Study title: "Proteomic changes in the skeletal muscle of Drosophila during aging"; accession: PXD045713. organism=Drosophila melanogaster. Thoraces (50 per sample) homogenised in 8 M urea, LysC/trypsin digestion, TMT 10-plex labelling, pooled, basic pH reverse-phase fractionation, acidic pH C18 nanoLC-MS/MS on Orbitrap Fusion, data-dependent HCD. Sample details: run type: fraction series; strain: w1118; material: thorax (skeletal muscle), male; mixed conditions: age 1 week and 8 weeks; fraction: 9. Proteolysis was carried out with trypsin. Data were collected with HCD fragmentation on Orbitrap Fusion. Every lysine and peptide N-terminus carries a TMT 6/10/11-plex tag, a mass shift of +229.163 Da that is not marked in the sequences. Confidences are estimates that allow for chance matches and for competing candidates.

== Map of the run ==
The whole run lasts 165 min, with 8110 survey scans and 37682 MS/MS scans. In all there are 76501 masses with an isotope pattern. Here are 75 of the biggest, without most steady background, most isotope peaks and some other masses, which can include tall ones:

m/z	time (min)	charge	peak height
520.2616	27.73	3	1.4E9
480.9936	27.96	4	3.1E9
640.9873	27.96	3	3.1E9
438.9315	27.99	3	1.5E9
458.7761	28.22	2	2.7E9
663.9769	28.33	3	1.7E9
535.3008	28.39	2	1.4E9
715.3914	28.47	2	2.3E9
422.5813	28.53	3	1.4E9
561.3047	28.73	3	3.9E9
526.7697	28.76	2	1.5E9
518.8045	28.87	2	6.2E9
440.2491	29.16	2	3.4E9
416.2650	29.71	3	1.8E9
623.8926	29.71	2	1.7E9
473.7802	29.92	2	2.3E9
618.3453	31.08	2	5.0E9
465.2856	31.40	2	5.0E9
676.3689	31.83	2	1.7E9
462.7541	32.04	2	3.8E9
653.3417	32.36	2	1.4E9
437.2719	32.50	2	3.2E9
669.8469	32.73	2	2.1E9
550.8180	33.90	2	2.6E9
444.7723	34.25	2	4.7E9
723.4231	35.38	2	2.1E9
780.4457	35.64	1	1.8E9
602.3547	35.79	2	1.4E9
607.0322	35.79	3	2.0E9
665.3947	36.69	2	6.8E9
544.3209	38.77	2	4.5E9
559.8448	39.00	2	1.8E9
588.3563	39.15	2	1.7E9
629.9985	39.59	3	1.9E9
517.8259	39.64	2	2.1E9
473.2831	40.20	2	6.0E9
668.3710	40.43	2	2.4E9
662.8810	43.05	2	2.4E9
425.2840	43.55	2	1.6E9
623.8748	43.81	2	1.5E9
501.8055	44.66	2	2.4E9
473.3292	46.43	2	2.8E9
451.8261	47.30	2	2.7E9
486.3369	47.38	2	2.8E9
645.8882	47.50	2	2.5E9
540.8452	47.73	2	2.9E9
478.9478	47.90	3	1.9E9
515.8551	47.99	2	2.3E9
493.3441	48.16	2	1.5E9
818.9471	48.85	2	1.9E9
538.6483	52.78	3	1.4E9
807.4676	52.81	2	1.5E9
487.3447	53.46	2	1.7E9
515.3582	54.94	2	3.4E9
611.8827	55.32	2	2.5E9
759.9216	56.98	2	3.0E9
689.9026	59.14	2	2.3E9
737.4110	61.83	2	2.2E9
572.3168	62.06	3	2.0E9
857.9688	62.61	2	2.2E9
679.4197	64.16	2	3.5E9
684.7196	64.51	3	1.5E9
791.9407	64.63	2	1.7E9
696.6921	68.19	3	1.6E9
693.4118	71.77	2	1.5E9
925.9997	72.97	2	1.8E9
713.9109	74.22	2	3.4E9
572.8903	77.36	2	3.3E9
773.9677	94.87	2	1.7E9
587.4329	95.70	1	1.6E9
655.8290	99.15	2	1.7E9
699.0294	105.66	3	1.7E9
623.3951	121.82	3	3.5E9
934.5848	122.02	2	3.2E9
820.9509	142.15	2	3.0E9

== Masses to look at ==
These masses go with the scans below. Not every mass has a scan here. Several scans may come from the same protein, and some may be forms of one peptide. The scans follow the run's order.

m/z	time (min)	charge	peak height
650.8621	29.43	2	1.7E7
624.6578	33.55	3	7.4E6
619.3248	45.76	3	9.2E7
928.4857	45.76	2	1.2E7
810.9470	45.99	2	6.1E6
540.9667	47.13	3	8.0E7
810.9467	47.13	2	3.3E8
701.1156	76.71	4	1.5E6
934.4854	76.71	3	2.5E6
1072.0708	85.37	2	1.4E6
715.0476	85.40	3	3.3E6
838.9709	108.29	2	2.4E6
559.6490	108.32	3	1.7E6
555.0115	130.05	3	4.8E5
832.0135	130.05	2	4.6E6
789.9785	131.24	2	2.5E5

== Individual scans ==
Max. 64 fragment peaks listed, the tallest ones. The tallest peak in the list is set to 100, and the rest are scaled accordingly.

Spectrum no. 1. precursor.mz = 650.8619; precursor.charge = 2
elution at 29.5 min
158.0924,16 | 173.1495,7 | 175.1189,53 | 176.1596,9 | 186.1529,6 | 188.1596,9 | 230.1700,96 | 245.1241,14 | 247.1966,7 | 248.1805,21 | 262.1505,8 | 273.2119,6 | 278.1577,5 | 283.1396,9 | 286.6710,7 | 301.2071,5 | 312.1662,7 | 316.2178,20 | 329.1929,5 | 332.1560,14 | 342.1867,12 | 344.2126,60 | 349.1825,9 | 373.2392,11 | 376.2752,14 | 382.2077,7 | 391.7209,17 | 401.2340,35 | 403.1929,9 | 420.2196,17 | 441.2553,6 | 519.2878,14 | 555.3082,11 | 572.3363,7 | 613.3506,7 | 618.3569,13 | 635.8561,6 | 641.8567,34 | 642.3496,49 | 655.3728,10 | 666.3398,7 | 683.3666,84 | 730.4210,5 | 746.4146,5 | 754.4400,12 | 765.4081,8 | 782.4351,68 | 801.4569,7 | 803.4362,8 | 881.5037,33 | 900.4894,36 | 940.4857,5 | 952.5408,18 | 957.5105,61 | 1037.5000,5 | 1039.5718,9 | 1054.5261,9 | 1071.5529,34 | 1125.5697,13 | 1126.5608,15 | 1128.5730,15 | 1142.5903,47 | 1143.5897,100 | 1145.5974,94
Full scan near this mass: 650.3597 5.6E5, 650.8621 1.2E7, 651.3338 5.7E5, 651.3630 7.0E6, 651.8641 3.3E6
Peptide call: NGPGQVVASSR
Reliability: 99%
Matched peaks:
158.0924,16 <y_1-NH3> | 173.1495,7 <unassigned> | 175.1189,53 <y_1> | 176.1596,9 <unassigned> | 186.1529,6 <unassigned> | 188.1596,9 <unassigned> | 230.1700,96 <intact tag> | 245.1241,14 <y_2-NH3> | 247.1966,7 <unassigned> | 248.1805,21 <unassigned> | 262.1505,8 <y_2> | 273.2119,6 <unassigned> | 278.1577,5 <unassigned> | 283.1396,9 <int(PGQ)> | 286.6710,7 <unassigned> | 301.2071,5 <unassigned> | 312.1662,7 <unassigned> | 316.2178,20 <a_1> | 329.1929,5 <unassigned> | 332.1560,14 <y_3-NH3> | 342.1867,12 <unassigned> | 344.2126,60 <b_1> | 349.1825,9 <y_3> | 373.2392,11 <a_2> | 376.2752,14 <unassigned> | 382.2077,7 <int(PGQV)> | 391.7209,17 <unassigned> | 401.2340,35 <b_2> | 403.1929,9 <y_4-NH3> | 420.2196,17 <y_4> | 441.2553,6 <unassigned> | 519.2878,14 <y_5> | 555.3082,11 <b_4> | 572.3363,7 <unassigned> | 613.3506,7 <unassigned> | 618.3569,13 <y_6> | 635.8561,6 <unassigned> | 641.8567,34 <prec-H2O++> | 642.3496,49 <prec-NH3++> | 655.3728,10 <a_5> | 666.3398,7 <b_5-NH3> | 683.3666,84 <b_5> | 730.4210,5 <unassigned> | 746.4146,5 <y_7> | 754.4400,12 <a_6> | 765.4081,8 <b_6-NH3> | 782.4351,68 <b_6> | 801.4569,7 <unassigned> | 803.4362,8 <y_8> | 881.5037,33 <b_7> | 900.4894,36 <y_9> | 940.4857,5 <y_10-NH3> | 952.5408,18 <b_8> | 957.5105,61 <y_10> | 1037.5000,5 <unassigned> | 1039.5718,9 <b_9> | 1054.5261,9 <unassigned> | 1071.5529,34 <unassigned> | 1125.5697,13 <unassigned> | 1126.5608,15 <unassigned> | 1128.5730,15 <unassigned> | 1142.5903,47 <unassigned> | 1143.5897,100 <unassigned> | 1145.5974,94 <unassigned>

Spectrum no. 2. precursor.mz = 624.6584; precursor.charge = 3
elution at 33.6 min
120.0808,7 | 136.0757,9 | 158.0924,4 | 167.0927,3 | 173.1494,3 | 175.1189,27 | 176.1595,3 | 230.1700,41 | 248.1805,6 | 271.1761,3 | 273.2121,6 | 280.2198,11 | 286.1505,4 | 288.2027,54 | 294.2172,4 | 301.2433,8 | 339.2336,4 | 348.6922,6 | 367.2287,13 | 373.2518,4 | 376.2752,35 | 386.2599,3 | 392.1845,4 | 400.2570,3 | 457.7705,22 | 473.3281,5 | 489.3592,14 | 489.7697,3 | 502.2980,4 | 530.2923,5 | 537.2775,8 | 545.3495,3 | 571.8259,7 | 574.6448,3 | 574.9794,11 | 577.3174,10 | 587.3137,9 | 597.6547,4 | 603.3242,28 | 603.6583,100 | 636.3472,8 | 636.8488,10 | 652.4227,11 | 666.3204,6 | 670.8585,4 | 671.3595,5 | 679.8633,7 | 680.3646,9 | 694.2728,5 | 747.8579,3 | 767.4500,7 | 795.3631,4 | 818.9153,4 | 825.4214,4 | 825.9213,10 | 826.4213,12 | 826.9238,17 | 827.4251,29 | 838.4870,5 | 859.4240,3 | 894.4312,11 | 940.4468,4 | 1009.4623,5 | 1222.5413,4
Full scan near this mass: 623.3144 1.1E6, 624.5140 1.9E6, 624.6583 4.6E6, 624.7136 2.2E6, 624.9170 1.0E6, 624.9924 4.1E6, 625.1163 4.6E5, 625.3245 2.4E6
Peptide call: KM[Oxidation]EDVEESFQR
Reliability: 90%
Matched peaks:
120.0808,7 <imm. F> | 136.0757,9 <unassigned> | 158.0924,4 <y_1-NH3> | 167.0927,3 <unassigned> | 173.1494,3 <unassigned> | 175.1189,27 <y_1> | 176.1595,3 <unassigned> | 230.1700,41 <intact tag> | 248.1805,6 <unassigned> | 271.1761,3 <unassigned> | 273.2121,6 <unassigned> | 280.2198,11 <unassigned> | 286.1505,4 <y_2-NH3> | 288.2027,54 <unassigned> | 294.2172,4 <b_1++> | 301.2433,8 <unassigned> | 339.2336,4 <unassigned> | 348.6922,6 <unassigned> | 367.2287,13 <unassigned> | 373.2518,4 <unassigned> | 376.2752,35 <unassigned> | 386.2599,3 <unassigned> | 392.1845,4 <unassigned> | 400.2570,3 <unassigned> | 457.7705,22 <unassigned> | 473.3281,5 <unassigned> | 489.3592,14 <unassigned> | 489.7697,3 <b_4++> | 502.2980,4 <unassigned> | 530.2923,5 <unassigned> | 537.2775,8 <y_4> | 545.3495,3 <unassigned> | 571.8259,7 <unassigned> | 574.6448,3 <unassigned> | 574.9794,11 <unassigned> | 577.3174,10 <unassigned> | 587.3137,9 <unassigned> | 597.6547,4 <unassigned> | 603.3242,28 <prec-CH4SO+++> | 603.6583,100 <unassigned> | 636.3472,8 <unassigned> | 636.8488,10 <unassigned> | 652.4227,11 <unassigned> | 666.3204,6 <y_5> | 670.8585,4 <unassigned> | 671.3595,5 <unassigned> | 679.8633,7 <unassigned> | 680.3646,9 <unassigned> | 694.2728,5 <unassigned> | 747.8579,3 <unassigned> | 767.4500,7 <unassigned> | 795.3631,4 <y_6> | 818.9153,4 <unassigned> | 825.4214,4 <unassigned> | 825.9213,10 <unassigned> | 826.4213,12 <unassigned> | 826.9238,17 <unassigned> | 827.4251,29 <unassigned> | 838.4870,5 <unassigned> | 859.4240,3 <unassigned> | 894.4312,11 <y_7> | 940.4468,4 <unassigned> | 1009.4623,5 <y_8> | 1222.5413,4 <unassigned>

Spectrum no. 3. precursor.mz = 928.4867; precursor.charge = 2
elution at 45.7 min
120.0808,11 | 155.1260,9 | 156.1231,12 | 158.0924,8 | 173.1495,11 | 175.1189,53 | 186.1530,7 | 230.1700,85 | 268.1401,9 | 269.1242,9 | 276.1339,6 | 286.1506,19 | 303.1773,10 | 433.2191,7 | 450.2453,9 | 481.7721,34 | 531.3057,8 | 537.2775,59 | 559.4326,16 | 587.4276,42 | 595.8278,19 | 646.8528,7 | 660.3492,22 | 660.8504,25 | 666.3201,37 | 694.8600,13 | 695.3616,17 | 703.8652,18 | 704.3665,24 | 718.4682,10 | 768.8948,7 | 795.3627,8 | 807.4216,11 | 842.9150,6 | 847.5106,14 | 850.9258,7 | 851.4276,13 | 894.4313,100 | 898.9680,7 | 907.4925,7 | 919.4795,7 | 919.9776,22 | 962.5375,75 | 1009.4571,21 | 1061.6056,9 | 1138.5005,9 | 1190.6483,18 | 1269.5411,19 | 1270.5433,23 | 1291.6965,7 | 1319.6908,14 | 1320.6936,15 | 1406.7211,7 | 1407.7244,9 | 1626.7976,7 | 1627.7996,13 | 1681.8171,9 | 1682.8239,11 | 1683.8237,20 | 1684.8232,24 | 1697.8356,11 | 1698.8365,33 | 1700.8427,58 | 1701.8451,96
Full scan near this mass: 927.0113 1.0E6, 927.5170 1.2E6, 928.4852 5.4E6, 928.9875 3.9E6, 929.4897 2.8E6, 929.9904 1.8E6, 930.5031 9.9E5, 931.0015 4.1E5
Compared with scan 2, the neutral mass is about 15.99 Da lighter. Recurring here: that scan's y_1, y_4, y_5, y_6, y_7 and y_8.
Peptide call: KMEDVEESFQR
Reliability: 99%
Matched peaks:
120.0808,11 <imm. F> | 155.1260,9 <unassigned> | 156.1231,12 <unassigned> | 158.0924,8 <y_1-NH3> | 173.1495,11 <unassigned> | 175.1189,53 <y_1> | 186.1530,7 <unassigned> | 230.1700,85 <intact tag> | 268.1401,9 <unassigned> | 269.1242,9 <unassigned> | 276.1339,6 <int(FQ)> | 286.1506,19 <y_2-NH3> | 303.1773,10 <y_2> | 433.2191,7 <y_3-NH3> | 450.2453,9 <y_3> | 481.7721,34 <unassigned> | 531.3057,8 <b_5++> | 537.2775,59 <y_4> | 559.4326,16 <a_1> | 587.4276,42 <b_1> | 595.8278,19 <b_6++> | 646.8528,7 <unassigned> | 660.3492,22 <b_7++> | 660.8504,25 <b_7++ iso1> | 666.3201,37 <y_5> | 694.8600,13 <b_8-H2O++> | 695.3616,17 <b_8-H2O++ iso1> | 703.8652,18 <b_8++> | 704.3665,24 <b_8++ iso1> | 718.4682,10 <b_2> | 768.8948,7 <unassigned> | 795.3627,8 <y_6> | 807.4216,11 <unassigned> | 842.9150,6 <unassigned> | 847.5106,14 <b_3> | 850.9258,7 <unassigned> | 851.4276,13 <unassigned> | 894.4313,100 <y_7> | 898.9680,7 <unassigned> | 907.4925,7 <unassigned> | 919.4795,7 <prec-H2O++> | 919.9776,22 <prec-NH3++> | 962.5375,75 <b_4> | 1009.4571,21 <y_8> | 1061.6056,9 <b_5> | 1138.5005,9 <y_9> | 1190.6483,18 <b_6> | 1269.5411,19 <y_10> | 1270.5433,23 <y_10 iso1> | 1291.6965,7 <a_7> | 1319.6908,14 <b_7> | 1320.6936,15 <b_7 iso1> | 1406.7211,7 <b_8> | 1407.7244,9 <b_8 iso1> | 1626.7976,7 <unassigned> | 1627.7996,13 <unassigned> | 1681.8171,9 <unassigned> | 1682.8239,11 <unassigned> | 1683.8237,20 <unassigned> | 1684.8232,24 <unassigned> | 1697.8356,11 <unassigned> | 1698.8365,33 <unassigned> | 1700.8427,58 <unassigned> | 1701.8451,96 <unassigned>

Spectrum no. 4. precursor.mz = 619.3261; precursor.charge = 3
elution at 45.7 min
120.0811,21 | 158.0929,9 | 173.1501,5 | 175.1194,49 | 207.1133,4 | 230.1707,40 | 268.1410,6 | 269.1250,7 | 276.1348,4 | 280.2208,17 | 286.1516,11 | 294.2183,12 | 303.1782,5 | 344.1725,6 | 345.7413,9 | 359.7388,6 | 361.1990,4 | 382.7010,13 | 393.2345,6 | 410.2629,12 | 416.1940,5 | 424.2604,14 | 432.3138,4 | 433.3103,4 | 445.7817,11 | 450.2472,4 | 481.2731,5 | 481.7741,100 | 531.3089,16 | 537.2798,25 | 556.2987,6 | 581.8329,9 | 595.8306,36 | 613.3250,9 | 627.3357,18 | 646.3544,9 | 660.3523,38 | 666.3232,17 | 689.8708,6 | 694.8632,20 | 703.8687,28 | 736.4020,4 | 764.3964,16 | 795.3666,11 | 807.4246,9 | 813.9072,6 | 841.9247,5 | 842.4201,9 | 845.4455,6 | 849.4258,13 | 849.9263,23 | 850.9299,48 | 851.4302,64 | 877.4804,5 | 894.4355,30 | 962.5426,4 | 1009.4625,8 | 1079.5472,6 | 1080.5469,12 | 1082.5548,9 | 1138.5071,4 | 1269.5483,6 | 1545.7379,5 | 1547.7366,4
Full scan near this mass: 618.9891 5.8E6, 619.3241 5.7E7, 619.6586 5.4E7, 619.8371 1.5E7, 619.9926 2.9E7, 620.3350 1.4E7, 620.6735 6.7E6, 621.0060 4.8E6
Same neutral mass as scan 3, at another charge and at about the same time. Recurring here: that scan's y_3, y_4, y_5, y_6, y_7, y_8, y_9 and y_10.
Peptide call: KMEDVEESFQR
Reliability: 99%
Matched peaks:
120.0811,21 <imm. F> | 158.0929,9 <y_1-NH3> | 173.1501,5 <unassigned> | 175.1194,49 <y_1> | 207.1133,4 <unassigned> | 230.1707,40 <intact tag> | 268.1410,6 <unassigned> | 269.1250,7 <unassigned> | 276.1348,4 <int(FQ)> | 280.2208,17 <unassigned> | 286.1516,11 <y_2-NH3> | 294.2183,12 <b_1++> | 303.1782,5 <y_2> | 344.1725,6 <unassigned> | 345.7413,9 <unassigned> | 359.7388,6 <b_2++> | 361.1990,4 <unassigned> | 382.7010,13 <unassigned> | 393.2345,6 <unassigned> | 410.2629,12 <unassigned> | 416.1940,5 <unassigned> | 424.2604,14 <b_3++> | 432.3138,4 <unassigned> | 433.3103,4 <unassigned> | 445.7817,11 <unassigned> | 450.2472,4 <y_3> | 481.2731,5 <unassigned> | 481.7741,100 <b_4++> | 531.3089,16 <b_5++> | 537.2798,25 <y_4> | 556.2987,6 <unassigned> | 581.8329,9 <unassigned> | 595.8306,36 <b_6++> | 613.3250,9 <prec-H2O+++> | 627.3357,18 <unassigned> | 646.3544,9 <unassigned> | 660.3523,38 <b_7++> | 666.3232,17 <y_5> | 689.8708,6 <unassigned> | 694.8632,20 <b_8-H2O++> | 703.8687,28 <b_8++> | 736.4020,4 <unassigned> | 764.3964,16 <unassigned> | 795.3666,11 <y_6> | 807.4246,9 <unassigned> | 813.9072,6 <unassigned> | 841.9247,5 <unassigned> | 842.4201,9 <unassigned> | 845.4455,6 <unassigned> | 849.4258,13 <unassigned> | 849.9263,23 <unassigned> | 850.9299,48 <unassigned> | 851.4302,64 <unassigned> | 877.4804,5 <unassigned> | 894.4355,30 <y_7> | 962.5426,4 <b_4> | 1009.4625,8 <y_8> | 1079.5472,6 <unassigned> | 1080.5469,12 <unassigned> | 1082.5548,9 <unassigned> | 1138.5071,4 <y_9> | 1269.5483,6 <y_10> | 1545.7379,5 <unassigned> | 1547.7366,4 <unassigned>
Probable co-eluting peptide: YYAHIWR/2 at m/z 619.34, with y_2 361.1990, b_2 556.2987, b_3 627.3357, b_4 764.3964, y_6 845.4455, b_5 877.4804

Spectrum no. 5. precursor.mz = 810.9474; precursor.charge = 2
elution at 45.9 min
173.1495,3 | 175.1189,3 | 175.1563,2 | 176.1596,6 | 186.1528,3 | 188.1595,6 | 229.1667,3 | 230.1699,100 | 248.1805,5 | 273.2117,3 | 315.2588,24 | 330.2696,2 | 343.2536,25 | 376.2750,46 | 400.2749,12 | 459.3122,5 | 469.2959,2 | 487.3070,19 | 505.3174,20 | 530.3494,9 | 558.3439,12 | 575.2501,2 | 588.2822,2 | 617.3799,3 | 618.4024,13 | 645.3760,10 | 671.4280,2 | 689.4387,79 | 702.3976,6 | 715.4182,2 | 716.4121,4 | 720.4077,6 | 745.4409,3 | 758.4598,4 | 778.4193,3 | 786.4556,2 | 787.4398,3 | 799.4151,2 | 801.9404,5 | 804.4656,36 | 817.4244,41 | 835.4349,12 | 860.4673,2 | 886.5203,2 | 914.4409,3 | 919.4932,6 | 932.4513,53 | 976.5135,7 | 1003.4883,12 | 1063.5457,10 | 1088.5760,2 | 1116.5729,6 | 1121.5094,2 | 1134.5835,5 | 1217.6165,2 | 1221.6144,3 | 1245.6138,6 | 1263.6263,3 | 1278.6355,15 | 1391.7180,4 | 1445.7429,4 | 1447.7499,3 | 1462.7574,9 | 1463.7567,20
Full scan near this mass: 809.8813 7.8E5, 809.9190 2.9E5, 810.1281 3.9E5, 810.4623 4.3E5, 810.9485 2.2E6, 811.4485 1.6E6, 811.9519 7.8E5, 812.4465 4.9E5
Peptide call: IGSASGDDALEK
Reliability: 99%
Matched peaks:
173.1495,3 <unassigned> | 175.1189,3 <unassigned> | 175.1563,2 <unassigned> | 176.1596,6 <unassigned> | 186.1528,3 <unassigned> | 188.1595,6 <unassigned> | 229.1667,3 <unassigned> | 230.1699,100 <intact tag> | 248.1805,5 <unassigned> | 273.2117,3 <unassigned> | 315.2588,24 <a_1> | 330.2696,2 <unassigned> | 343.2536,25 <b_1> | 376.2750,46 <y_1> | 400.2749,12 <b_2> | 459.3122,5 <a_3> | 469.2959,2 <b_3-H2O> | 487.3070,19 <b_3> | 505.3174,20 <y_2> | 530.3494,9 <a_4> | 558.3439,12 <b_4> | 575.2501,2 <unassigned> | 588.2822,2 <unassigned> | 617.3799,3 <a_5> | 618.4024,13 <y_3> | 645.3760,10 <b_5> | 671.4280,2 <y_4-H2O> | 689.4387,79 <y_4> | 702.3976,6 <b_6> | 715.4182,2 <unassigned> | 716.4121,4 <unassigned> | 720.4077,6 <unassigned> | 745.4409,3 <unassigned> | 758.4598,4 <unassigned> | 778.4193,3 <unassigned> | 786.4556,2 <y_5-H2O> | 787.4398,3 <y_5-NH3> | 799.4151,2 <b_7-H2O> | 801.9404,5 <prec-H2O++> | 804.4656,36 <y_5> | 817.4244,41 <b_7> | 835.4349,12 <unassigned> | 860.4673,2 <unassigned> | 886.5203,2 <unassigned> | 914.4409,3 <b_8-H2O> | 919.4932,6 <y_6> | 932.4513,53 <b_8> | 976.5135,7 <y_7> | 1003.4883,12 <b_9> | 1063.5457,10 <y_8> | 1088.5760,2 <a_10> | 1116.5729,6 <b_10> | 1121.5094,2 <unassigned> | 1134.5835,5 <y_9> | 1217.6165,2 <a_11> | 1221.6144,3 <y_10> | 1245.6138,6 <b_11> | 1263.6263,3 <unassigned> | 1278.6355,15 <y_11> | 1391.7180,4 <unassigned> | 1445.7429,4 <unassigned> | 1447.7499,3 <unassigned> | 1462.7574,9 <unassigned> | 1463.7567,20 <unassigned>

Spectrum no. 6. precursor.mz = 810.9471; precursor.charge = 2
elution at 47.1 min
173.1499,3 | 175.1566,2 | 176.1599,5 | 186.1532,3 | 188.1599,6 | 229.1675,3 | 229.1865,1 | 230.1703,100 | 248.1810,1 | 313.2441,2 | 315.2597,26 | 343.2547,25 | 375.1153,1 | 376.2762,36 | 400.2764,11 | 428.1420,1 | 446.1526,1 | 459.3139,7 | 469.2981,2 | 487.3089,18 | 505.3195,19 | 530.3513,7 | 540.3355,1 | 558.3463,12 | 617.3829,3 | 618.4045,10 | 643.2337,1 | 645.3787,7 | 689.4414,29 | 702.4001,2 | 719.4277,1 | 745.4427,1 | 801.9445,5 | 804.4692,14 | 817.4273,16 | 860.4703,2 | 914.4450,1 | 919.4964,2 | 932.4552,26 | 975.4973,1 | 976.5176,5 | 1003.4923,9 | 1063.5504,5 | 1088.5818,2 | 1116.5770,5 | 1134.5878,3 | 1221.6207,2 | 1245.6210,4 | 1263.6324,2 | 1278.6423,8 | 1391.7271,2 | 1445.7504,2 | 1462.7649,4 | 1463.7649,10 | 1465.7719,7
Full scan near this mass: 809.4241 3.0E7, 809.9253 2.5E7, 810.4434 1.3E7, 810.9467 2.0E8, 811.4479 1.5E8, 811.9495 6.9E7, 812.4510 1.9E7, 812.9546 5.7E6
Same precursor as scan 5. The peaks in common include that scan's y_4, y_5, y_6, y_7, y_8, y_9, y_10 and y_11.
Peptide call: IGSASGDDALEK
Reliability: 99%
Matched peaks:
173.1499,3 <unassigned> | 175.1566,2 <unassigned> | 176.1599,5 <unassigned> | 186.1532,3 <unassigned> | 188.1599,6 <unassigned> | 229.1675,3 <unassigned> | 229.1865,1 <unassigned> | 230.1703,100 <intact tag> | 248.1810,1 <unassigned> | 313.2441,2 <unassigned> | 315.2597,26 <a_1> | 343.2547,25 <b_1> | 375.1153,1 <int(SGDD)> | 376.2762,36 <y_1> | 400.2764,11 <b_2> | 428.1420,1 <unassigned> | 446.1526,1 <unassigned> | 459.3139,7 <a_3> | 469.2981,2 <b_3-H2O> | 487.3089,18 <b_3> | 505.3195,19 <y_2> | 530.3513,7 <a_4> | 540.3355,1 <b_4-H2O> | 558.3463,12 <b_4> | 617.3829,3 <a_5> | 618.4045,10 <y_3> | 643.2337,1 <unassigned> | 645.3787,7 <b_5> | 689.4414,29 <y_4> | 702.4001,2 <b_6> | 719.4277,1 <unassigned> | 745.4427,1 <unassigned> | 801.9445,5 <prec-H2O++> | 804.4692,14 <y_5> | 817.4273,16 <b_7> | 860.4703,2 <unassigned> | 914.4450,1 <b_8-H2O> | 919.4964,2 <y_6> | 932.4552,26 <b_8> | 975.4973,1 <a_9> | 976.5176,5 <y_7> | 1003.4923,9 <b_9> | 1063.5504,5 <y_8> | 1088.5818,2 <a_10> | 1116.5770,5 <b_10> | 1134.5878,3 <y_9> | 1221.6207,2 <y_10> | 1245.6210,4 <b_11> | 1263.6324,2 <unassigned> | 1278.6423,8 <y_11> | 1391.7271,2 <unassigned> | 1445.7504,2 <unassigned> | 1462.7649,4 <unassigned> | 1463.7649,10 <unassigned> | 1465.7719,7 <unassigned>

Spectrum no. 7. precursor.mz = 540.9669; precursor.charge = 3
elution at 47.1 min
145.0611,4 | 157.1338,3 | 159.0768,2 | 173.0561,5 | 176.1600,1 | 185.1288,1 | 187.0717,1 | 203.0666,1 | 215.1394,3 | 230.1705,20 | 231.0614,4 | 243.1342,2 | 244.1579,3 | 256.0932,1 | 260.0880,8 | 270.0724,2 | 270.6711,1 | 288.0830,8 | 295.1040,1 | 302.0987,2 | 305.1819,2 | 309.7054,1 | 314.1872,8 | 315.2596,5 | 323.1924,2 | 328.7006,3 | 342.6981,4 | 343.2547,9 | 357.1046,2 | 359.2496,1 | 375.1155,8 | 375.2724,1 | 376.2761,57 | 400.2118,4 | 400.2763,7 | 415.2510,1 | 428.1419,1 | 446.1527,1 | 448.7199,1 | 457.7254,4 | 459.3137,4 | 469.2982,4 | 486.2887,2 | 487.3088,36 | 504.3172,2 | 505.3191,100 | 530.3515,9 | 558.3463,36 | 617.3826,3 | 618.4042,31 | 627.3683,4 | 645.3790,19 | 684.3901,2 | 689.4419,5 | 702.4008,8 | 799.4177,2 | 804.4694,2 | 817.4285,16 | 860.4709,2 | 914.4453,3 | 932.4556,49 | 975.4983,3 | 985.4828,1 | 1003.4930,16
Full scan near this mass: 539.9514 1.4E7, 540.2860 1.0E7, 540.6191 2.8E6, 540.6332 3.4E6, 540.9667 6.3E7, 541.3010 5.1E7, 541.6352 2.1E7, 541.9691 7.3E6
Same neutral mass as scan 6, at another charge and at about the same time. Shared peaks include scan 6's b_7, b_8, b_9, y_1, y_2, y_3, y_4 and y_5.
Peptide call: IGSASGDDALEK
Reliability: 99%
Matched peaks:
145.0611,4 <int(GS)> | 157.1338,3 <int(AL-CO)> | 159.0768,2 <int(SA)> | 173.0561,5 <int(GD)> | 176.1600,1 <unassigned> | 185.1288,1 <int(AL)> | 187.0717,1 <int(DA)> | 203.0666,1 <int(DD-CO)> | 215.1394,3 <int(LE-CO)> | 230.1705,20 <intact tag> | 231.0614,4 <int(DD)> | 243.1342,2 <int(LE)> | 244.1579,3 <y_2-H2O++> | 256.0932,1 <unassigned> | 260.0880,8 <int(SGD)> | 270.0724,2 <unassigned> | 270.6711,1 <unassigned> | 288.0830,8 <int(GDD)> | 295.1040,1 <unassigned> | 302.0987,2 <int(DDA)> | 305.1819,2 <unassigned> | 309.7054,1 <y_3++> | 314.1872,8 <unassigned> | 315.2596,5 <a_1> | 323.1924,2 <unassigned> | 328.7006,3 <unassigned> | 342.6981,4 <unassigned> | 343.2547,9 <b_1> | 357.1046,2 <unassigned> | 359.2496,1 <y_1-NH3> | 375.1155,8 <int(SGDD)> | 375.2724,1 <unassigned> | 376.2761,57 <y_1> | 400.2118,4 <unassigned> | 400.2763,7 <b_2> | 415.2510,1 <unassigned> | 428.1419,1 <unassigned> | 446.1527,1 <unassigned> | 448.7199,1 <unassigned> | 457.7254,4 <unassigned> | 459.3137,4 <a_3> | 469.2982,4 <b_3-H2O> | 486.2887,2 <unassigned> | 487.3088,36 <b_3> | 504.3172,2 <unassigned> | 505.3191,100 <y_2> | 530.3515,9 <a_4> | 558.3463,36 <b_4> | 617.3826,3 <a_5> | 618.4042,31 <y_3> | 627.3683,4 <b_5-H2O> | 645.3790,19 <b_5> | 684.3901,2 <b_6-H2O> | 689.4419,5 <y_4> | 702.4008,8 <b_6> | 799.4177,2 <b_7-H2O> | 804.4694,2 <y_5> | 817.4285,16 <b_7> | 860.4709,2 <unassigned> | 914.4453,3 <b_8-H2O> | 932.4556,49 <b_8> | 975.4983,3 <a_9> | 985.4828,1 <b_9-H2O> | 1003.4930,16 <b_9>

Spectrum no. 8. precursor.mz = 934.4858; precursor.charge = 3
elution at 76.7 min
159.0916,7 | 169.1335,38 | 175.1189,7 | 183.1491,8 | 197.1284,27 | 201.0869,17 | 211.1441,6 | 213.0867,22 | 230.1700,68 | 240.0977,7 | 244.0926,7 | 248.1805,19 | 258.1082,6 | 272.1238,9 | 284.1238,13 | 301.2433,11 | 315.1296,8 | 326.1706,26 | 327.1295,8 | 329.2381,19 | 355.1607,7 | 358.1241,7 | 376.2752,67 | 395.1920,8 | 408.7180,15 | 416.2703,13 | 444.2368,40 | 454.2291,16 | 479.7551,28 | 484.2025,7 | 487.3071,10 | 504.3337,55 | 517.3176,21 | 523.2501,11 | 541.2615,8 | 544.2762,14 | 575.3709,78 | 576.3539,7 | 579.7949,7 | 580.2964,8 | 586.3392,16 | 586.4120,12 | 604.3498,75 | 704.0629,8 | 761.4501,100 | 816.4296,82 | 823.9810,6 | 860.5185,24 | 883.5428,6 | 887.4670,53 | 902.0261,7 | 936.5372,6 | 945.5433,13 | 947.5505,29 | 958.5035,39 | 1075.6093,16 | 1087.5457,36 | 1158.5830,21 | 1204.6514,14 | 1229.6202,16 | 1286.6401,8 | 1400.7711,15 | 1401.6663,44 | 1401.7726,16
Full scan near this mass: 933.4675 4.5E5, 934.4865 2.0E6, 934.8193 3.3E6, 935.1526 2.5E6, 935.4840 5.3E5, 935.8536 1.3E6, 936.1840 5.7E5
Peptide call: VSTSPDAAEAAGDPVEQSVWAQK
Reliability: 99%
Matched peaks:
159.0916,7 <imm. W> | 169.1335,38 <int(PV-CO)> | 175.1189,7 <unassigned> | 183.1491,8 <unassigned> | 197.1284,27 <int(PV)> | 201.0869,17 <int(AE)> | 211.1441,6 <unassigned> | 213.0867,22 <int(PD)> | 230.1700,68 <intact tag> | 240.0977,7 <int(EQ-H2O)> | 244.0926,7 <int(AGD)> | 248.1805,19 <unassigned> | 258.1082,6 <int(EQ)> | 272.1238,9 <int(AAE)> | 284.1238,13 <int(PDA)> | 301.2433,11 <a_1> | 315.1296,8 <int(AAGD)> | 326.1706,26 <int(PVE)> | 327.1295,8 <unassigned> | 329.2381,19 <b_1> | 355.1607,7 <int(PDAA)> | 358.1241,7 <unassigned> | 376.2752,67 <y_1> | 395.1920,8 <unassigned> | 408.7180,15 <unassigned> | 416.2703,13 <b_2> | 444.2368,40 <unassigned> | 454.2291,16 <int(PVEQ)> | 479.7551,28 <unassigned> | 484.2025,7 <int(PDAAE)> | 487.3071,10 <y_2-NH3> | 504.3337,55 <y_2> | 517.3176,21 <b_3> | 523.2501,11 <unassigned> | 541.2615,8 <int(PVEQS)> | 544.2762,14 <unassigned> | 575.3709,78 <y_3> | 576.3539,7 <a_4> | 579.7949,7 <unassigned> | 580.2964,8 <unassigned> | 586.3392,16 <b_4-H2O> | 586.4120,12 <unassigned> | 604.3498,75 <b_4> | 704.0629,8 <unassigned> | 761.4501,100 <y_4> | 816.4296,82 <b_6> | 823.9810,6 <unassigned> | 860.5185,24 <y_5> | 883.5428,6 <unassigned> | 887.4670,53 <b_7> | 902.0261,7 <unassigned> | 936.5372,6 <unassigned> | 945.5433,13 <unassigned> | 947.5505,29 <y_6> | 958.5035,39 <b_8> | 1075.6093,16 <y_7> | 1087.5457,36 <b_9> | 1158.5830,21 <b_10> | 1204.6514,14 <y_8> | 1229.6202,16 <b_11> | 1286.6401,8 <b_12> | 1400.7711,15 <y_10> | 1401.6663,44 <b_13> | 1401.7726,16 <y_10 iso1>

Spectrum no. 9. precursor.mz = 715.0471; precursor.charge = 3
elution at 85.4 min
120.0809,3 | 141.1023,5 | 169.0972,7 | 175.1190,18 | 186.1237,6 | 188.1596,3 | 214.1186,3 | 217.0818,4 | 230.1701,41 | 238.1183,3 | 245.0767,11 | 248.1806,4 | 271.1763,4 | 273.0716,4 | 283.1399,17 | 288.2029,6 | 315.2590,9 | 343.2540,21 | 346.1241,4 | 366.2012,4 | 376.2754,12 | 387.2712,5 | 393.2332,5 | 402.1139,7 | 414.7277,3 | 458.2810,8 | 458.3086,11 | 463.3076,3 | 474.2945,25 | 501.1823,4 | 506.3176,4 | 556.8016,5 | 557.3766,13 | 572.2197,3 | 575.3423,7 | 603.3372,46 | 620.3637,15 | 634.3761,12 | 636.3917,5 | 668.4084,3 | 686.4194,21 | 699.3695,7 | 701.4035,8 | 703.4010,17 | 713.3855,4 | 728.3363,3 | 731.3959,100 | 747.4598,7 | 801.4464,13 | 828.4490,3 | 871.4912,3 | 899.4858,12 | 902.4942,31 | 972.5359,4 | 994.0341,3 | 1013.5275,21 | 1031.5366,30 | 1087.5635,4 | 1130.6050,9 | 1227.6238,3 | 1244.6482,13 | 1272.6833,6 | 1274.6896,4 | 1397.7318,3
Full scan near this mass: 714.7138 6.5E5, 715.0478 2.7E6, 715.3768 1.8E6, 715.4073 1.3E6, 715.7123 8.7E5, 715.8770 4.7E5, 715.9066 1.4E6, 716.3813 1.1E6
Peptide call: LMEQPANVETDEVAVLR
Reliability: 99%
Matched peaks:
120.0809,3 <unassigned> | 141.1023,5 <int(PA-CO)> | 169.0972,7 <int(PA)> | 175.1190,18 <y_1> | 186.1237,6 <int(NV-CO)> | 188.1596,3 <unassigned> | 214.1186,3 <int(NV)> | 217.0818,4 <int(TD)> | 230.1701,41 <intact tag> | 238.1183,3 <unassigned> | 245.0767,11 <int(DE)> | 248.1806,4 <unassigned> | 271.1763,4 <y_2-NH3> | 273.0716,4 <unassigned> | 283.1399,17 <int(PAN)> | 288.2029,6 <y_2> | 315.2590,9 <a_1> | 343.2540,21 <b_1> | 346.1241,4 <int(ETD)> | 366.2012,4 <unassigned> | 376.2754,12 <unassigned> | 387.2712,5 <y_3> | 393.2332,5 <unassigned> | 402.1139,7 <unassigned> | 414.7277,3 <unassigned> | 458.2810,8 <unassigned> | 458.3086,11 <y_4> | 463.3076,3 <unassigned> | 474.2945,25 <b_2> | 501.1823,4 <unassigned> | 506.3176,4 <unassigned> | 556.8016,5 <y_10-H2O++> | 557.3766,13 <y_5> | 572.2197,3 <unassigned> | 575.3423,7 <a_3> | 603.3372,46 <b_3> | 620.3637,15 <unassigned> | 634.3761,12 <unassigned> | 636.3917,5 <unassigned> | 668.4084,3 <y_6-H2O> | 686.4194,21 <y_6> | 699.3695,7 <unassigned> | 701.4035,8 <unassigned> | 703.4010,17 <a_4> | 713.3855,4 <b_4-H2O> | 728.3363,3 <unassigned> | 731.3959,100 <b_4> | 747.4598,7 <unassigned> | 801.4464,13 <y_7> | 828.4490,3 <b_5> | 871.4912,3 <a_6> | 899.4858,12 <b_6> | 902.4942,31 <y_8> | 972.5359,4 <unassigned> | 994.0341,3 <unassigned> | 1013.5275,21 <b_7> | 1031.5366,30 <y_9> | 1087.5635,4 <unassigned> | 1130.6050,9 <y_10> | 1227.6238,3 <y_11-NH3> | 1244.6482,13 <y_11> | 1272.6833,6 <unassigned> | 1274.6896,4 <unassigned> | 1397.7318,3 <unassigned>

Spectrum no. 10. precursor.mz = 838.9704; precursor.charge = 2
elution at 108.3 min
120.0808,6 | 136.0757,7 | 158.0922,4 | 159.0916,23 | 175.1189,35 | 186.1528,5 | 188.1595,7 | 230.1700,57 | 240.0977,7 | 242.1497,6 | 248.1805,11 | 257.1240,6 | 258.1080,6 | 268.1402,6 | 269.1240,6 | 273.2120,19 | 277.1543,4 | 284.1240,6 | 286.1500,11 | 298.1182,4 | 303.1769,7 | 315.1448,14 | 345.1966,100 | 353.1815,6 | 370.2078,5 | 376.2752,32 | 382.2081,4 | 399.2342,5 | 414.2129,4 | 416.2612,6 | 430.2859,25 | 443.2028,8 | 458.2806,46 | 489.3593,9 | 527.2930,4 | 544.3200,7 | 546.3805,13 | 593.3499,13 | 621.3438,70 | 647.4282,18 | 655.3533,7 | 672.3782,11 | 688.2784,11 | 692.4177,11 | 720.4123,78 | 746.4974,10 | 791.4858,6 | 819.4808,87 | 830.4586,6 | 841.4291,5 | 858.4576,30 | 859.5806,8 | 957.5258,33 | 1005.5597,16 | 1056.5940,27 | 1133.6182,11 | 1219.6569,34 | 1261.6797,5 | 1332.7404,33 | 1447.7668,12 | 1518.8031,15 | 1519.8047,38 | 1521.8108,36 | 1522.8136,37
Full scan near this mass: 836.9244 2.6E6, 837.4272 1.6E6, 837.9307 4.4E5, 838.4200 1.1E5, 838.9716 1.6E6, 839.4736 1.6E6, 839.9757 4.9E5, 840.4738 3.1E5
Peptide call: DIYVVWQQLQR
Reliability: 99%
Matched peaks:
120.0808,6 <unassigned> | 136.0757,7 <imm. Y> | 158.0922,4 <y_1-NH3> | 159.0916,23 <imm. W> | 175.1189,35 <y_1> | 186.1528,5 <unassigned> | 188.1595,7 <unassigned> | 230.1700,57 <intact tag> | 240.0977,7 <unassigned> | 242.1497,6 <int(QL)> | 248.1805,11 <unassigned> | 257.1240,6 <int(QQ)> | 258.1080,6 <unassigned> | 268.1402,6 <unassigned> | 269.1240,6 <unassigned> | 273.2120,19 <unassigned> | 277.1543,4 <int(IY)> | 284.1240,6 <unassigned> | 286.1500,11 <y_2-NH3> | 298.1182,4 <unassigned> | 303.1769,7 <y_2> | 315.1448,14 <int(WQ)> | 345.1966,100 <b_1> | 353.1815,6 <unassigned> | 370.2078,5 <int(QQL)> | 376.2752,32 <unassigned> | 382.2081,4 <unassigned> | 399.2342,5 <y_3-NH3> | 414.2129,4 <int(VWQ)> | 416.2612,6 <y_3> | 430.2859,25 <a_2> | 443.2028,8 <int(WQQ)> | 458.2806,46 <b_2> | 489.3593,9 <unassigned> | 527.2930,4 <y_4-NH3> | 544.3200,7 <y_4> | 546.3805,13 <unassigned> | 593.3499,13 <a_3> | 621.3438,70 <b_3> | 647.4282,18 <unassigned> | 655.3533,7 <y_5-NH3> | 672.3782,11 <y_5> | 688.2784,11 <unassigned> | 692.4177,11 <a_4> | 720.4123,78 <b_4> | 746.4974,10 <unassigned> | 791.4858,6 <a_5> | 819.4808,87 <b_5> | 830.4586,6 <prec-NH3++> | 841.4291,5 <y_6-NH3> | 858.4576,30 <y_6> | 859.5806,8 <unassigned> | 957.5258,33 <y_7> | 1005.5597,16 <b_6> | 1056.5940,27 <y_8> | 1133.6182,11 <b_7> | 1219.6569,34 <y_9> | 1261.6797,5 <b_8> | 1332.7404,33 <y_10> | 1447.7668,12 <unassigned> | 1518.8031,15 <unassigned> | 1519.8047,38 <unassigned> | 1521.8108,36 <unassigned> | 1522.8136,37 <unassigned>

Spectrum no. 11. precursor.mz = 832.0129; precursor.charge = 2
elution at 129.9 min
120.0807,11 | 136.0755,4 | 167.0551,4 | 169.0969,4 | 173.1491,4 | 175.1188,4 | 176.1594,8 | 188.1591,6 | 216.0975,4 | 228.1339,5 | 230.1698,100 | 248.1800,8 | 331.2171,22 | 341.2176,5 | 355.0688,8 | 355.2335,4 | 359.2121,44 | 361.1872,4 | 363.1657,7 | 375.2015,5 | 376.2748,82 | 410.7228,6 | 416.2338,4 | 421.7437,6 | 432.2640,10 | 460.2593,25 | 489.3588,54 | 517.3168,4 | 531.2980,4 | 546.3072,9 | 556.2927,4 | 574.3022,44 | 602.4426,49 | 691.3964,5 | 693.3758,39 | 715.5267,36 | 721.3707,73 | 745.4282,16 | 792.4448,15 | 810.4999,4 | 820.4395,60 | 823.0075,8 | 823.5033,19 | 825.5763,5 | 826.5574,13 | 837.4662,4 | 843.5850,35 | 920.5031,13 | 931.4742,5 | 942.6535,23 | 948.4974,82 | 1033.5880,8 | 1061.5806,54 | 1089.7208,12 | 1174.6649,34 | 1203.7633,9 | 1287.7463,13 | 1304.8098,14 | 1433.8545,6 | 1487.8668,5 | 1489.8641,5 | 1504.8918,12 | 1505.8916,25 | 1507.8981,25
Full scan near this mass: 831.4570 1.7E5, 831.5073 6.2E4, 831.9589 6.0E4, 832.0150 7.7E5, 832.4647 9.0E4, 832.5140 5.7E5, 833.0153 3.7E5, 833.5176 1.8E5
Peptide call: ETNFVQLLLK
Reliability: 99%
Matched peaks:
120.0807,11 <imm. F> | 136.0755,4 <unassigned> | 167.0551,4 <unassigned> | 169.0969,4 <unassigned> | 173.1491,4 <unassigned> | 175.1188,4 <unassigned> | 176.1594,8 <unassigned> | 188.1591,6 <unassigned> | 216.0975,4 <int(TN)> | 228.1339,5 <int(VQ)> | 230.1698,100 <intact tag> | 248.1800,8 <unassigned> | 331.2171,22 <a_1> | 341.2176,5 <int(VQL)> | 355.0688,8 <unassigned> | 355.2335,4 <int(QLL)> | 359.2121,44 <b_1> | 361.1872,4 <int(NFV)> | 363.1657,7 <int(TNF)> | 375.2015,5 <int(FVQ)> | 376.2748,82 <y_1> | 410.7228,6 <unassigned> | 416.2338,4 <unassigned> | 421.7437,6 <unassigned> | 432.2640,10 <a_2> | 460.2593,25 <b_2> | 489.3588,54 <y_2> | 517.3168,4 <unassigned> | 531.2980,4 <unassigned> | 546.3072,9 <a_3> | 556.2927,4 <b_3-H2O> | 574.3022,44 <b_3> | 602.4426,49 <y_3> | 691.3964,5 <unassigned> | 693.3758,39 <a_4> | 715.5267,36 <y_4> | 721.3707,73 <b_4> | 745.4282,16 <unassigned> | 792.4448,15 <a_5> | 810.4999,4 <unassigned> | 820.4395,60 <b_5> | 823.0075,8 <prec-H2O++> | 823.5033,19 <prec-NH3++> | 825.5763,5 <unassigned> | 826.5574,13 <y_5-NH3> | 837.4662,4 <unassigned> | 843.5850,35 <y_5> | 920.5031,13 <a_6> | 931.4742,5 <b_6-NH3> | 942.6535,23 <y_6> | 948.4974,82 <b_6> | 1033.5880,8 <a_7> | 1061.5806,54 <b_7> | 1089.7208,12 <y_7> | 1174.6649,34 <b_8> | 1203.7633,9 <y_8> | 1287.7463,13 <b_9> | 1304.8098,14 <y_9> | 1433.8545,6 <unassigned> | 1487.8668,5 <unassigned> | 1489.8641,5 <unassigned> | 1504.8918,12 <unassigned> | 1505.8916,25 <unassigned> | 1507.8981,25 <unassigned>

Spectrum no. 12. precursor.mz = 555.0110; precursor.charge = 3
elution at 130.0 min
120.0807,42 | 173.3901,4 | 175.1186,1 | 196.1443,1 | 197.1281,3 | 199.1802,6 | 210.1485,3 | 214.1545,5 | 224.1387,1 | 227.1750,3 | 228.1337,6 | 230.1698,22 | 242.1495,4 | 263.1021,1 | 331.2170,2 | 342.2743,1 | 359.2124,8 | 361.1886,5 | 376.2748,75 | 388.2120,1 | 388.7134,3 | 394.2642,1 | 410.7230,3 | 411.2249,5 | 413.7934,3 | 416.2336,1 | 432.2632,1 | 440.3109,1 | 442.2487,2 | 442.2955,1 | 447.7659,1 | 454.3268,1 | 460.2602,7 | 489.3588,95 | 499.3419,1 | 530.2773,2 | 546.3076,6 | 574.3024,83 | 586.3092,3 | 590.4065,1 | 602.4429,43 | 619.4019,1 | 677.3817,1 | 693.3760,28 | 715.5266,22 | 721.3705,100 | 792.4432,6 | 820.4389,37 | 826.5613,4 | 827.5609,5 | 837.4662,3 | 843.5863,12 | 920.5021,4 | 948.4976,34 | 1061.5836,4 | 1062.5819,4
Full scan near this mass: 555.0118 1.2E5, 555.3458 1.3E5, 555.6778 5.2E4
Same neutral mass as scan 11, at another charge and at about the same time. Recurring here: scan 11's b_5, b_6, b_7, y_1, y_2, y_3, y_4 and y_5.
Peptide call: ETNFVQLLLK
Reliability: 99%
Matched peaks:
120.0807,42 <imm. F> | 173.3901,4 <unassigned> | 175.1186,1 <unassigned> | 196.1443,1 <unassigned> | 197.1281,3 <unassigned> | 199.1802,6 <int(LL-CO)> | 210.1485,3 <unassigned> | 214.1545,5 <int(QL-CO)> | 224.1387,1 <unassigned> | 227.1750,3 <int(LL)> | 228.1337,6 <int(VQ)> | 230.1698,22 <intact tag> | 242.1495,4 <int(QL)> | 263.1021,1 <unassigned> | 331.2170,2 <a_1> | 342.2743,1 <unassigned> | 359.2124,8 <b_1> | 361.1886,5 <int(NFV)> | 376.2748,75 <y_1> | 388.2120,1 <unassigned> | 388.7134,3 <unassigned> | 394.2642,1 <unassigned> | 410.7230,3 <unassigned> | 411.2249,5 <unassigned> | 413.7934,3 <unassigned> | 416.2336,1 <unassigned> | 432.2632,1 <a_2> | 440.3109,1 <unassigned> | 442.2487,2 <b_2-H2O> | 442.2955,1 <unassigned> | 447.7659,1 <unassigned> | 454.3268,1 <unassigned> | 460.2602,7 <b_2> | 489.3588,95 <y_2> | 499.3419,1 <unassigned> | 530.2773,2 <unassigned> | 546.3076,6 <a_3> | 574.3024,83 <b_3> | 586.3092,3 <unassigned> | 590.4065,1 <unassigned> | 602.4429,43 <y_3> | 619.4019,1 <unassigned> | 677.3817,1 <unassigned> | 693.3760,28 <a_4> | 715.5266,22 <y_4> | 721.3705,100 <b_4> | 792.4432,6 <a_5> | 820.4389,37 <b_5> | 826.5613,4 <y_5-NH3> | 827.5609,5 <unassigned> | 837.4662,3 <unassigned> | 843.5863,12 <y_5> | 920.5021,4 <a_6> | 948.4976,34 <b_6> | 1061.5836,4 <b_7> | 1062.5819,4 <b_7 iso1>

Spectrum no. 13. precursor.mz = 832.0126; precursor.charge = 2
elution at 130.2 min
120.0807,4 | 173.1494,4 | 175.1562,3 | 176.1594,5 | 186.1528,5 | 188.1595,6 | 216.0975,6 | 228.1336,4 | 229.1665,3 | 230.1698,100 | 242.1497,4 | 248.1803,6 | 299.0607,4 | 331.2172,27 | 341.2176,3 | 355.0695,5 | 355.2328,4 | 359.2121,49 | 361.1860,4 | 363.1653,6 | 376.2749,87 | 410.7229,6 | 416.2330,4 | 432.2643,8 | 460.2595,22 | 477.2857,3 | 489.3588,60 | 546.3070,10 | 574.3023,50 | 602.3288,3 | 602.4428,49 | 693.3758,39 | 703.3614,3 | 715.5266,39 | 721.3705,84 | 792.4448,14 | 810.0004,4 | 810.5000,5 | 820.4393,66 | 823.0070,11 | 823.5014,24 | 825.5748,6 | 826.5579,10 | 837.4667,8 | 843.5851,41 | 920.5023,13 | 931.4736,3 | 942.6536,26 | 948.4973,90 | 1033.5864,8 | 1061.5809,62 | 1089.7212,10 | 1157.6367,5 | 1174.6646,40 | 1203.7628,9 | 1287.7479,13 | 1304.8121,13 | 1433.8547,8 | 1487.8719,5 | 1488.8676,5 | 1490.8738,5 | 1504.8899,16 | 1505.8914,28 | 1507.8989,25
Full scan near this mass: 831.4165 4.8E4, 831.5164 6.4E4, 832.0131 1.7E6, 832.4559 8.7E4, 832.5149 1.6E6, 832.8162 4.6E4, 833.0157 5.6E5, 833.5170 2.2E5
Same neutral mass as scan 12, at another charge and at about the same time. The peaks in common include scan 12's b_5, b_6, b_7, y_1, y_2, y_3, y_4 and y_5.
Peptide call: ETNFVQLLLK
Reliability: 99%
Matched peaks:
120.0807,4 <imm. F> | 173.1494,4 <unassigned> | 175.1562,3 <unassigned> | 176.1594,5 <unassigned> | 186.1528,5 <unassigned> | 188.1595,6 <unassigned> | 216.0975,6 <int(TN)> | 228.1336,4 <int(VQ)> | 229.1665,3 <unassigned> | 230.1698,100 <intact tag> | 242.1497,4 <int(QL)> | 248.1803,6 <unassigned> | 299.0607,4 <unassigned> | 331.2172,27 <a_1> | 341.2176,3 <int(VQL)> | 355.0695,5 <unassigned> | 355.2328,4 <int(QLL)> | 359.2121,49 <b_1> | 361.1860,4 <int(NFV)> | 363.1653,6 <int(TNF)> | 376.2749,87 <y_1> | 410.7229,6 <unassigned> | 416.2330,4 <unassigned> | 432.2643,8 <a_2> | 460.2595,22 <b_2> | 477.2857,3 <unassigned> | 489.3588,60 <y_2> | 546.3070,10 <a_3> | 574.3023,50 <b_3> | 602.3288,3 <unassigned> | 602.4428,49 <y_3> | 693.3758,39 <a_4> | 703.3614,3 <b_4-H2O> | 715.5266,39 <y_4> | 721.3705,84 <b_4> | 792.4448,14 <a_5> | 810.0004,4 <unassigned> | 810.5000,5 <unassigned> | 820.4393,66 <b_5> | 823.0070,11 <prec-H2O++> | 823.5014,24 <prec-NH3++> | 825.5748,6 <unassigned> | 826.5579,10 <y_5-NH3> | 837.4667,8 <unassigned> | 843.5851,41 <y_5> | 920.5023,13 <a_6> | 931.4736,3 <b_6-NH3> | 942.6536,26 <y_6> | 948.4973,90 <b_6> | 1033.5864,8 <a_7> | 1061.5809,62 <b_7> | 1089.7212,10 <y_7> | 1157.6367,5 <b_8-NH3> | 1174.6646,40 <b_8> | 1203.7628,9 <y_8> | 1287.7479,13 <b_9> | 1304.8121,13 <y_9> | 1433.8547,8 <unassigned> | 1487.8719,5 <unassigned> | 1488.8676,5 <unassigned> | 1490.8738,5 <unassigned> | 1504.8899,16 <unassigned> | 1505.8914,28 <unassigned> | 1507.8989,25 <unassigned>

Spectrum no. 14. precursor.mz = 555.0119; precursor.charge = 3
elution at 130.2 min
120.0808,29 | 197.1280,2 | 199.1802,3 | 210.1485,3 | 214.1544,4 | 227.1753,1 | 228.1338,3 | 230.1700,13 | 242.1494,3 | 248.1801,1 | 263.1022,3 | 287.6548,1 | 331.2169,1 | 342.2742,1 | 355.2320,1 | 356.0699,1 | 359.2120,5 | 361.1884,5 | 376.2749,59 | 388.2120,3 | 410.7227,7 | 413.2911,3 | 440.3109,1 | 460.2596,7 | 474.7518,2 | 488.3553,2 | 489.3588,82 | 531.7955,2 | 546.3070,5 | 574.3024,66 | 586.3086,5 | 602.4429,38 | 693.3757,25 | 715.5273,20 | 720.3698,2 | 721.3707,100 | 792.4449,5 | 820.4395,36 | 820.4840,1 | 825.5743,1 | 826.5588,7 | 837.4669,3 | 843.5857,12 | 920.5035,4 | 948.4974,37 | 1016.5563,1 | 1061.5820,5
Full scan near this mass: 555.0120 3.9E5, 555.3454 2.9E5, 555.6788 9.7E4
Same neutral mass as scan 11, in a different charge state and at about the same time. Recurring here: scan 11's b_5, b_6, b_7, y_1, y_2, y_3, y_4 and y_5.
Peptide call: ETNFVQLLLK
Reliability: 99%
Matched peaks:
120.0808,29 <imm. F> | 197.1280,2 <unassigned> | 199.1802,3 <int(LL-CO)> | 210.1485,3 <unassigned> | 214.1544,4 <int(QL-CO)> | 227.1753,1 <int(LL)> | 228.1338,3 <int(VQ)> | 230.1700,13 <intact tag> | 242.1494,3 <int(QL)> | 248.1801,1 <unassigned> | 263.1022,3 <unassigned> | 287.6548,1 <unassigned> | 331.2169,1 <a_1> | 342.2742,1 <unassigned> | 355.2320,1 <int(QLL)> | 356.0699,1 <unassigned> | 359.2120,5 <b_1> | 361.1884,5 <int(NFV)> | 376.2749,59 <y_1> | 388.2120,3 <unassigned> | 410.7227,7 <unassigned> | 413.2911,3 <unassigned> | 440.3109,1 <unassigned> | 460.2596,7 <b_2> | 474.7518,2 <unassigned> | 488.3553,2 <unassigned> | 489.3588,82 <y_2> | 531.7955,2 <unassigned> | 546.3070,5 <a_3> | 574.3024,66 <b_3> | 586.3086,5 <unassigned> | 602.4429,38 <y_3> | 693.3757,25 <a_4> | 715.5273,20 <y_4> | 720.3698,2 <unassigned> | 721.3707,100 <b_4> | 792.4449,5 <a_5> | 820.4395,36 <b_5> | 820.4840,1 <unassigned> | 825.5743,1 <unassigned> | 826.5588,7 <y_5-NH3> | 837.4669,3 <unassigned> | 843.5857,12 <y_5> | 920.5035,4 <a_6> | 948.4974,37 <b_6> | 1016.5563,1 <unassigned> | 1061.5820,5 <b_7>

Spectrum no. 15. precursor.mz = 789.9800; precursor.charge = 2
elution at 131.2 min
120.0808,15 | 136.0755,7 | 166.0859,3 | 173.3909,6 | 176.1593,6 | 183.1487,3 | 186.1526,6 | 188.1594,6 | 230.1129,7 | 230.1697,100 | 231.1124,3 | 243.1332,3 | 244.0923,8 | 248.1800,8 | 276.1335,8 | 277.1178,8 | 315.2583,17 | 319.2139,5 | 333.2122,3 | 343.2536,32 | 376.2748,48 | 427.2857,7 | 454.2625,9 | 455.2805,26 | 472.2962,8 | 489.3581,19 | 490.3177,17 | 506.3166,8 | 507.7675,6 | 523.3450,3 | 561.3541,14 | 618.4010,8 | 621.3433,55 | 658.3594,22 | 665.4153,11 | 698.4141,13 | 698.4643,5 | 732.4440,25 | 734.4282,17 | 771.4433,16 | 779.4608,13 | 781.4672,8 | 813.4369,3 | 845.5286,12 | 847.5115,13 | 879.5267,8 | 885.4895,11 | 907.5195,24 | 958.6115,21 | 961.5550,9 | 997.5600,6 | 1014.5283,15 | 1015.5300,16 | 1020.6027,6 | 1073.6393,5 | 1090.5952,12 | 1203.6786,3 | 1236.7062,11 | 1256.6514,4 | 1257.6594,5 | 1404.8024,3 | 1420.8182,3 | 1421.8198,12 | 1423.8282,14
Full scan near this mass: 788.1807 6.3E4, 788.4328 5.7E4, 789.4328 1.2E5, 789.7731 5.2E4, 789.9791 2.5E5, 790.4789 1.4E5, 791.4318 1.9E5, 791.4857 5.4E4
Peptide call: LYDLLNELK
Reliability: 99%
Matched peaks:
120.0808,15 <unassigned> | 136.0755,7 <imm. Y> | 166.0859,3 <unassigned> | 173.3909,6 <unassigned> | 176.1593,6 <unassigned> | 183.1487,3 <unassigned> | 186.1526,6 <unassigned> | 188.1594,6 <unassigned> | 230.1129,7 <unassigned> | 230.1697,100 <intact tag> | 231.1124,3 <unassigned> | 243.1332,3 <unassigned> | 244.0923,8 <unassigned> | 248.1800,8 <unassigned> | 276.1335,8 <unassigned> | 277.1178,8 <unassigned> | 315.2583,17 <a_1> | 319.2139,5 <unassigned> | 333.2122,3 <unassigned> | 343.2536,32 <b_1> | 376.2748,48 <y_1> | 427.2857,7 <unassigned> | 454.2625,9 <unassigned> | 455.2805,26 <unassigned> | 472.2962,8 <unassigned> | 489.3581,19 <y_2> | 490.3177,17 <unassigned> | 506.3166,8 <b_2> | 507.7675,6 <unassigned> | 523.3450,3 <unassigned> | 561.3541,14 <unassigned> | 618.4010,8 <y_3> | 621.3433,55 <b_3> | 658.3594,22 <unassigned> | 665.4153,11 <unassigned> | 698.4141,13 <unassigned> | 698.4643,5 <unassigned> | 732.4440,25 <y_4> | 734.4282,17 <b_4> | 771.4433,16 <unassigned> | 779.4608,13 <unassigned> | 781.4672,8 <prec-NH3++> | 813.4369,3 <unassigned> | 845.5286,12 <y_5> | 847.5115,13 <b_5> | 879.5267,8 <unassigned> | 885.4895,11 <unassigned> | 907.5195,24 <unassigned> | 958.6115,21 <y_6> | 961.5550,9 <b_6> | 997.5600,6 <unassigned> | 1014.5283,15 <unassigned> | 1015.5300,16 <unassigned> | 1020.6027,6 <unassigned> | 1073.6393,5 <y_7> | 1090.5952,12 <b_7> | 1203.6786,3 <b_8> | 1236.7062,11 <y_8> | 1256.6514,4 <unassigned> | 1257.6594,5 <unassigned> | 1404.8024,3 <unassigned> | 1420.8182,3 <unassigned> | 1421.8198,12 <unassigned> | 1423.8282,14 <unassigned>

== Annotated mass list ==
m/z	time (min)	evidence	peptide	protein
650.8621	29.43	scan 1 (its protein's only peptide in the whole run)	NGPGQVVASSR	Ac76E (rests on one peptide)
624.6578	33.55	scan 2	KM[Oxidation]EDVEESFQR	Pcb
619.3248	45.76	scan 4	KMEDVEESFQR	Pcb
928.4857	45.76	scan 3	KMEDVEESFQR	Pcb
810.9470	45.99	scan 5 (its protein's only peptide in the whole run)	IGSASGDDALEK	Psat (rests on one peptide)
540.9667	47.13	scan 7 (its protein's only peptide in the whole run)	IGSASGDDALEK	Psat (rests on one peptide)
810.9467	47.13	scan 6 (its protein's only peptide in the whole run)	IGSASGDDALEK	Psat (rests on one peptide)
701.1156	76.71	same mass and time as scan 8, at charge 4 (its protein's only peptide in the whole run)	VSTSPDAAEAAGDPVEQSVWAQK	Fbl6 (rests on one peptide)
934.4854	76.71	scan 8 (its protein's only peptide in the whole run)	VSTSPDAAEAAGDPVEQSVWAQK	Fbl6 (rests on one peptide)
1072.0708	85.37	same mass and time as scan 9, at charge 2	LMEQPANVETDEVAVLR	MIP04810p (C1C550)
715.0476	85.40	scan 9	LMEQPANVETDEVAVLR	MIP04810p (C1C550)
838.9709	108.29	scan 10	DIYVVWQQLQR	MIP04810p (C1C550)
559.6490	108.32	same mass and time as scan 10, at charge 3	DIYVVWQQLQR	MIP04810p (C1C550)
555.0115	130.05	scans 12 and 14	ETNFVQLLLK	MIP04810p (C1C550)
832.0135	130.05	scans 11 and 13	ETNFVQLLLK	MIP04810p (C1C550)
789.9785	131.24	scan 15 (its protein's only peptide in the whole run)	LYDLLNELK	CHK kinase-like domain-containing protein (Q59DY2) (rests on one peptide)

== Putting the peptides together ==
- Scans 9, 10, 11, 12, 13 and 14: 3 peptides of MIP04810p (CG14523-RA, C1C550). These scans cover residues 104-113, 122-138 and 386-396 of its 675 residues.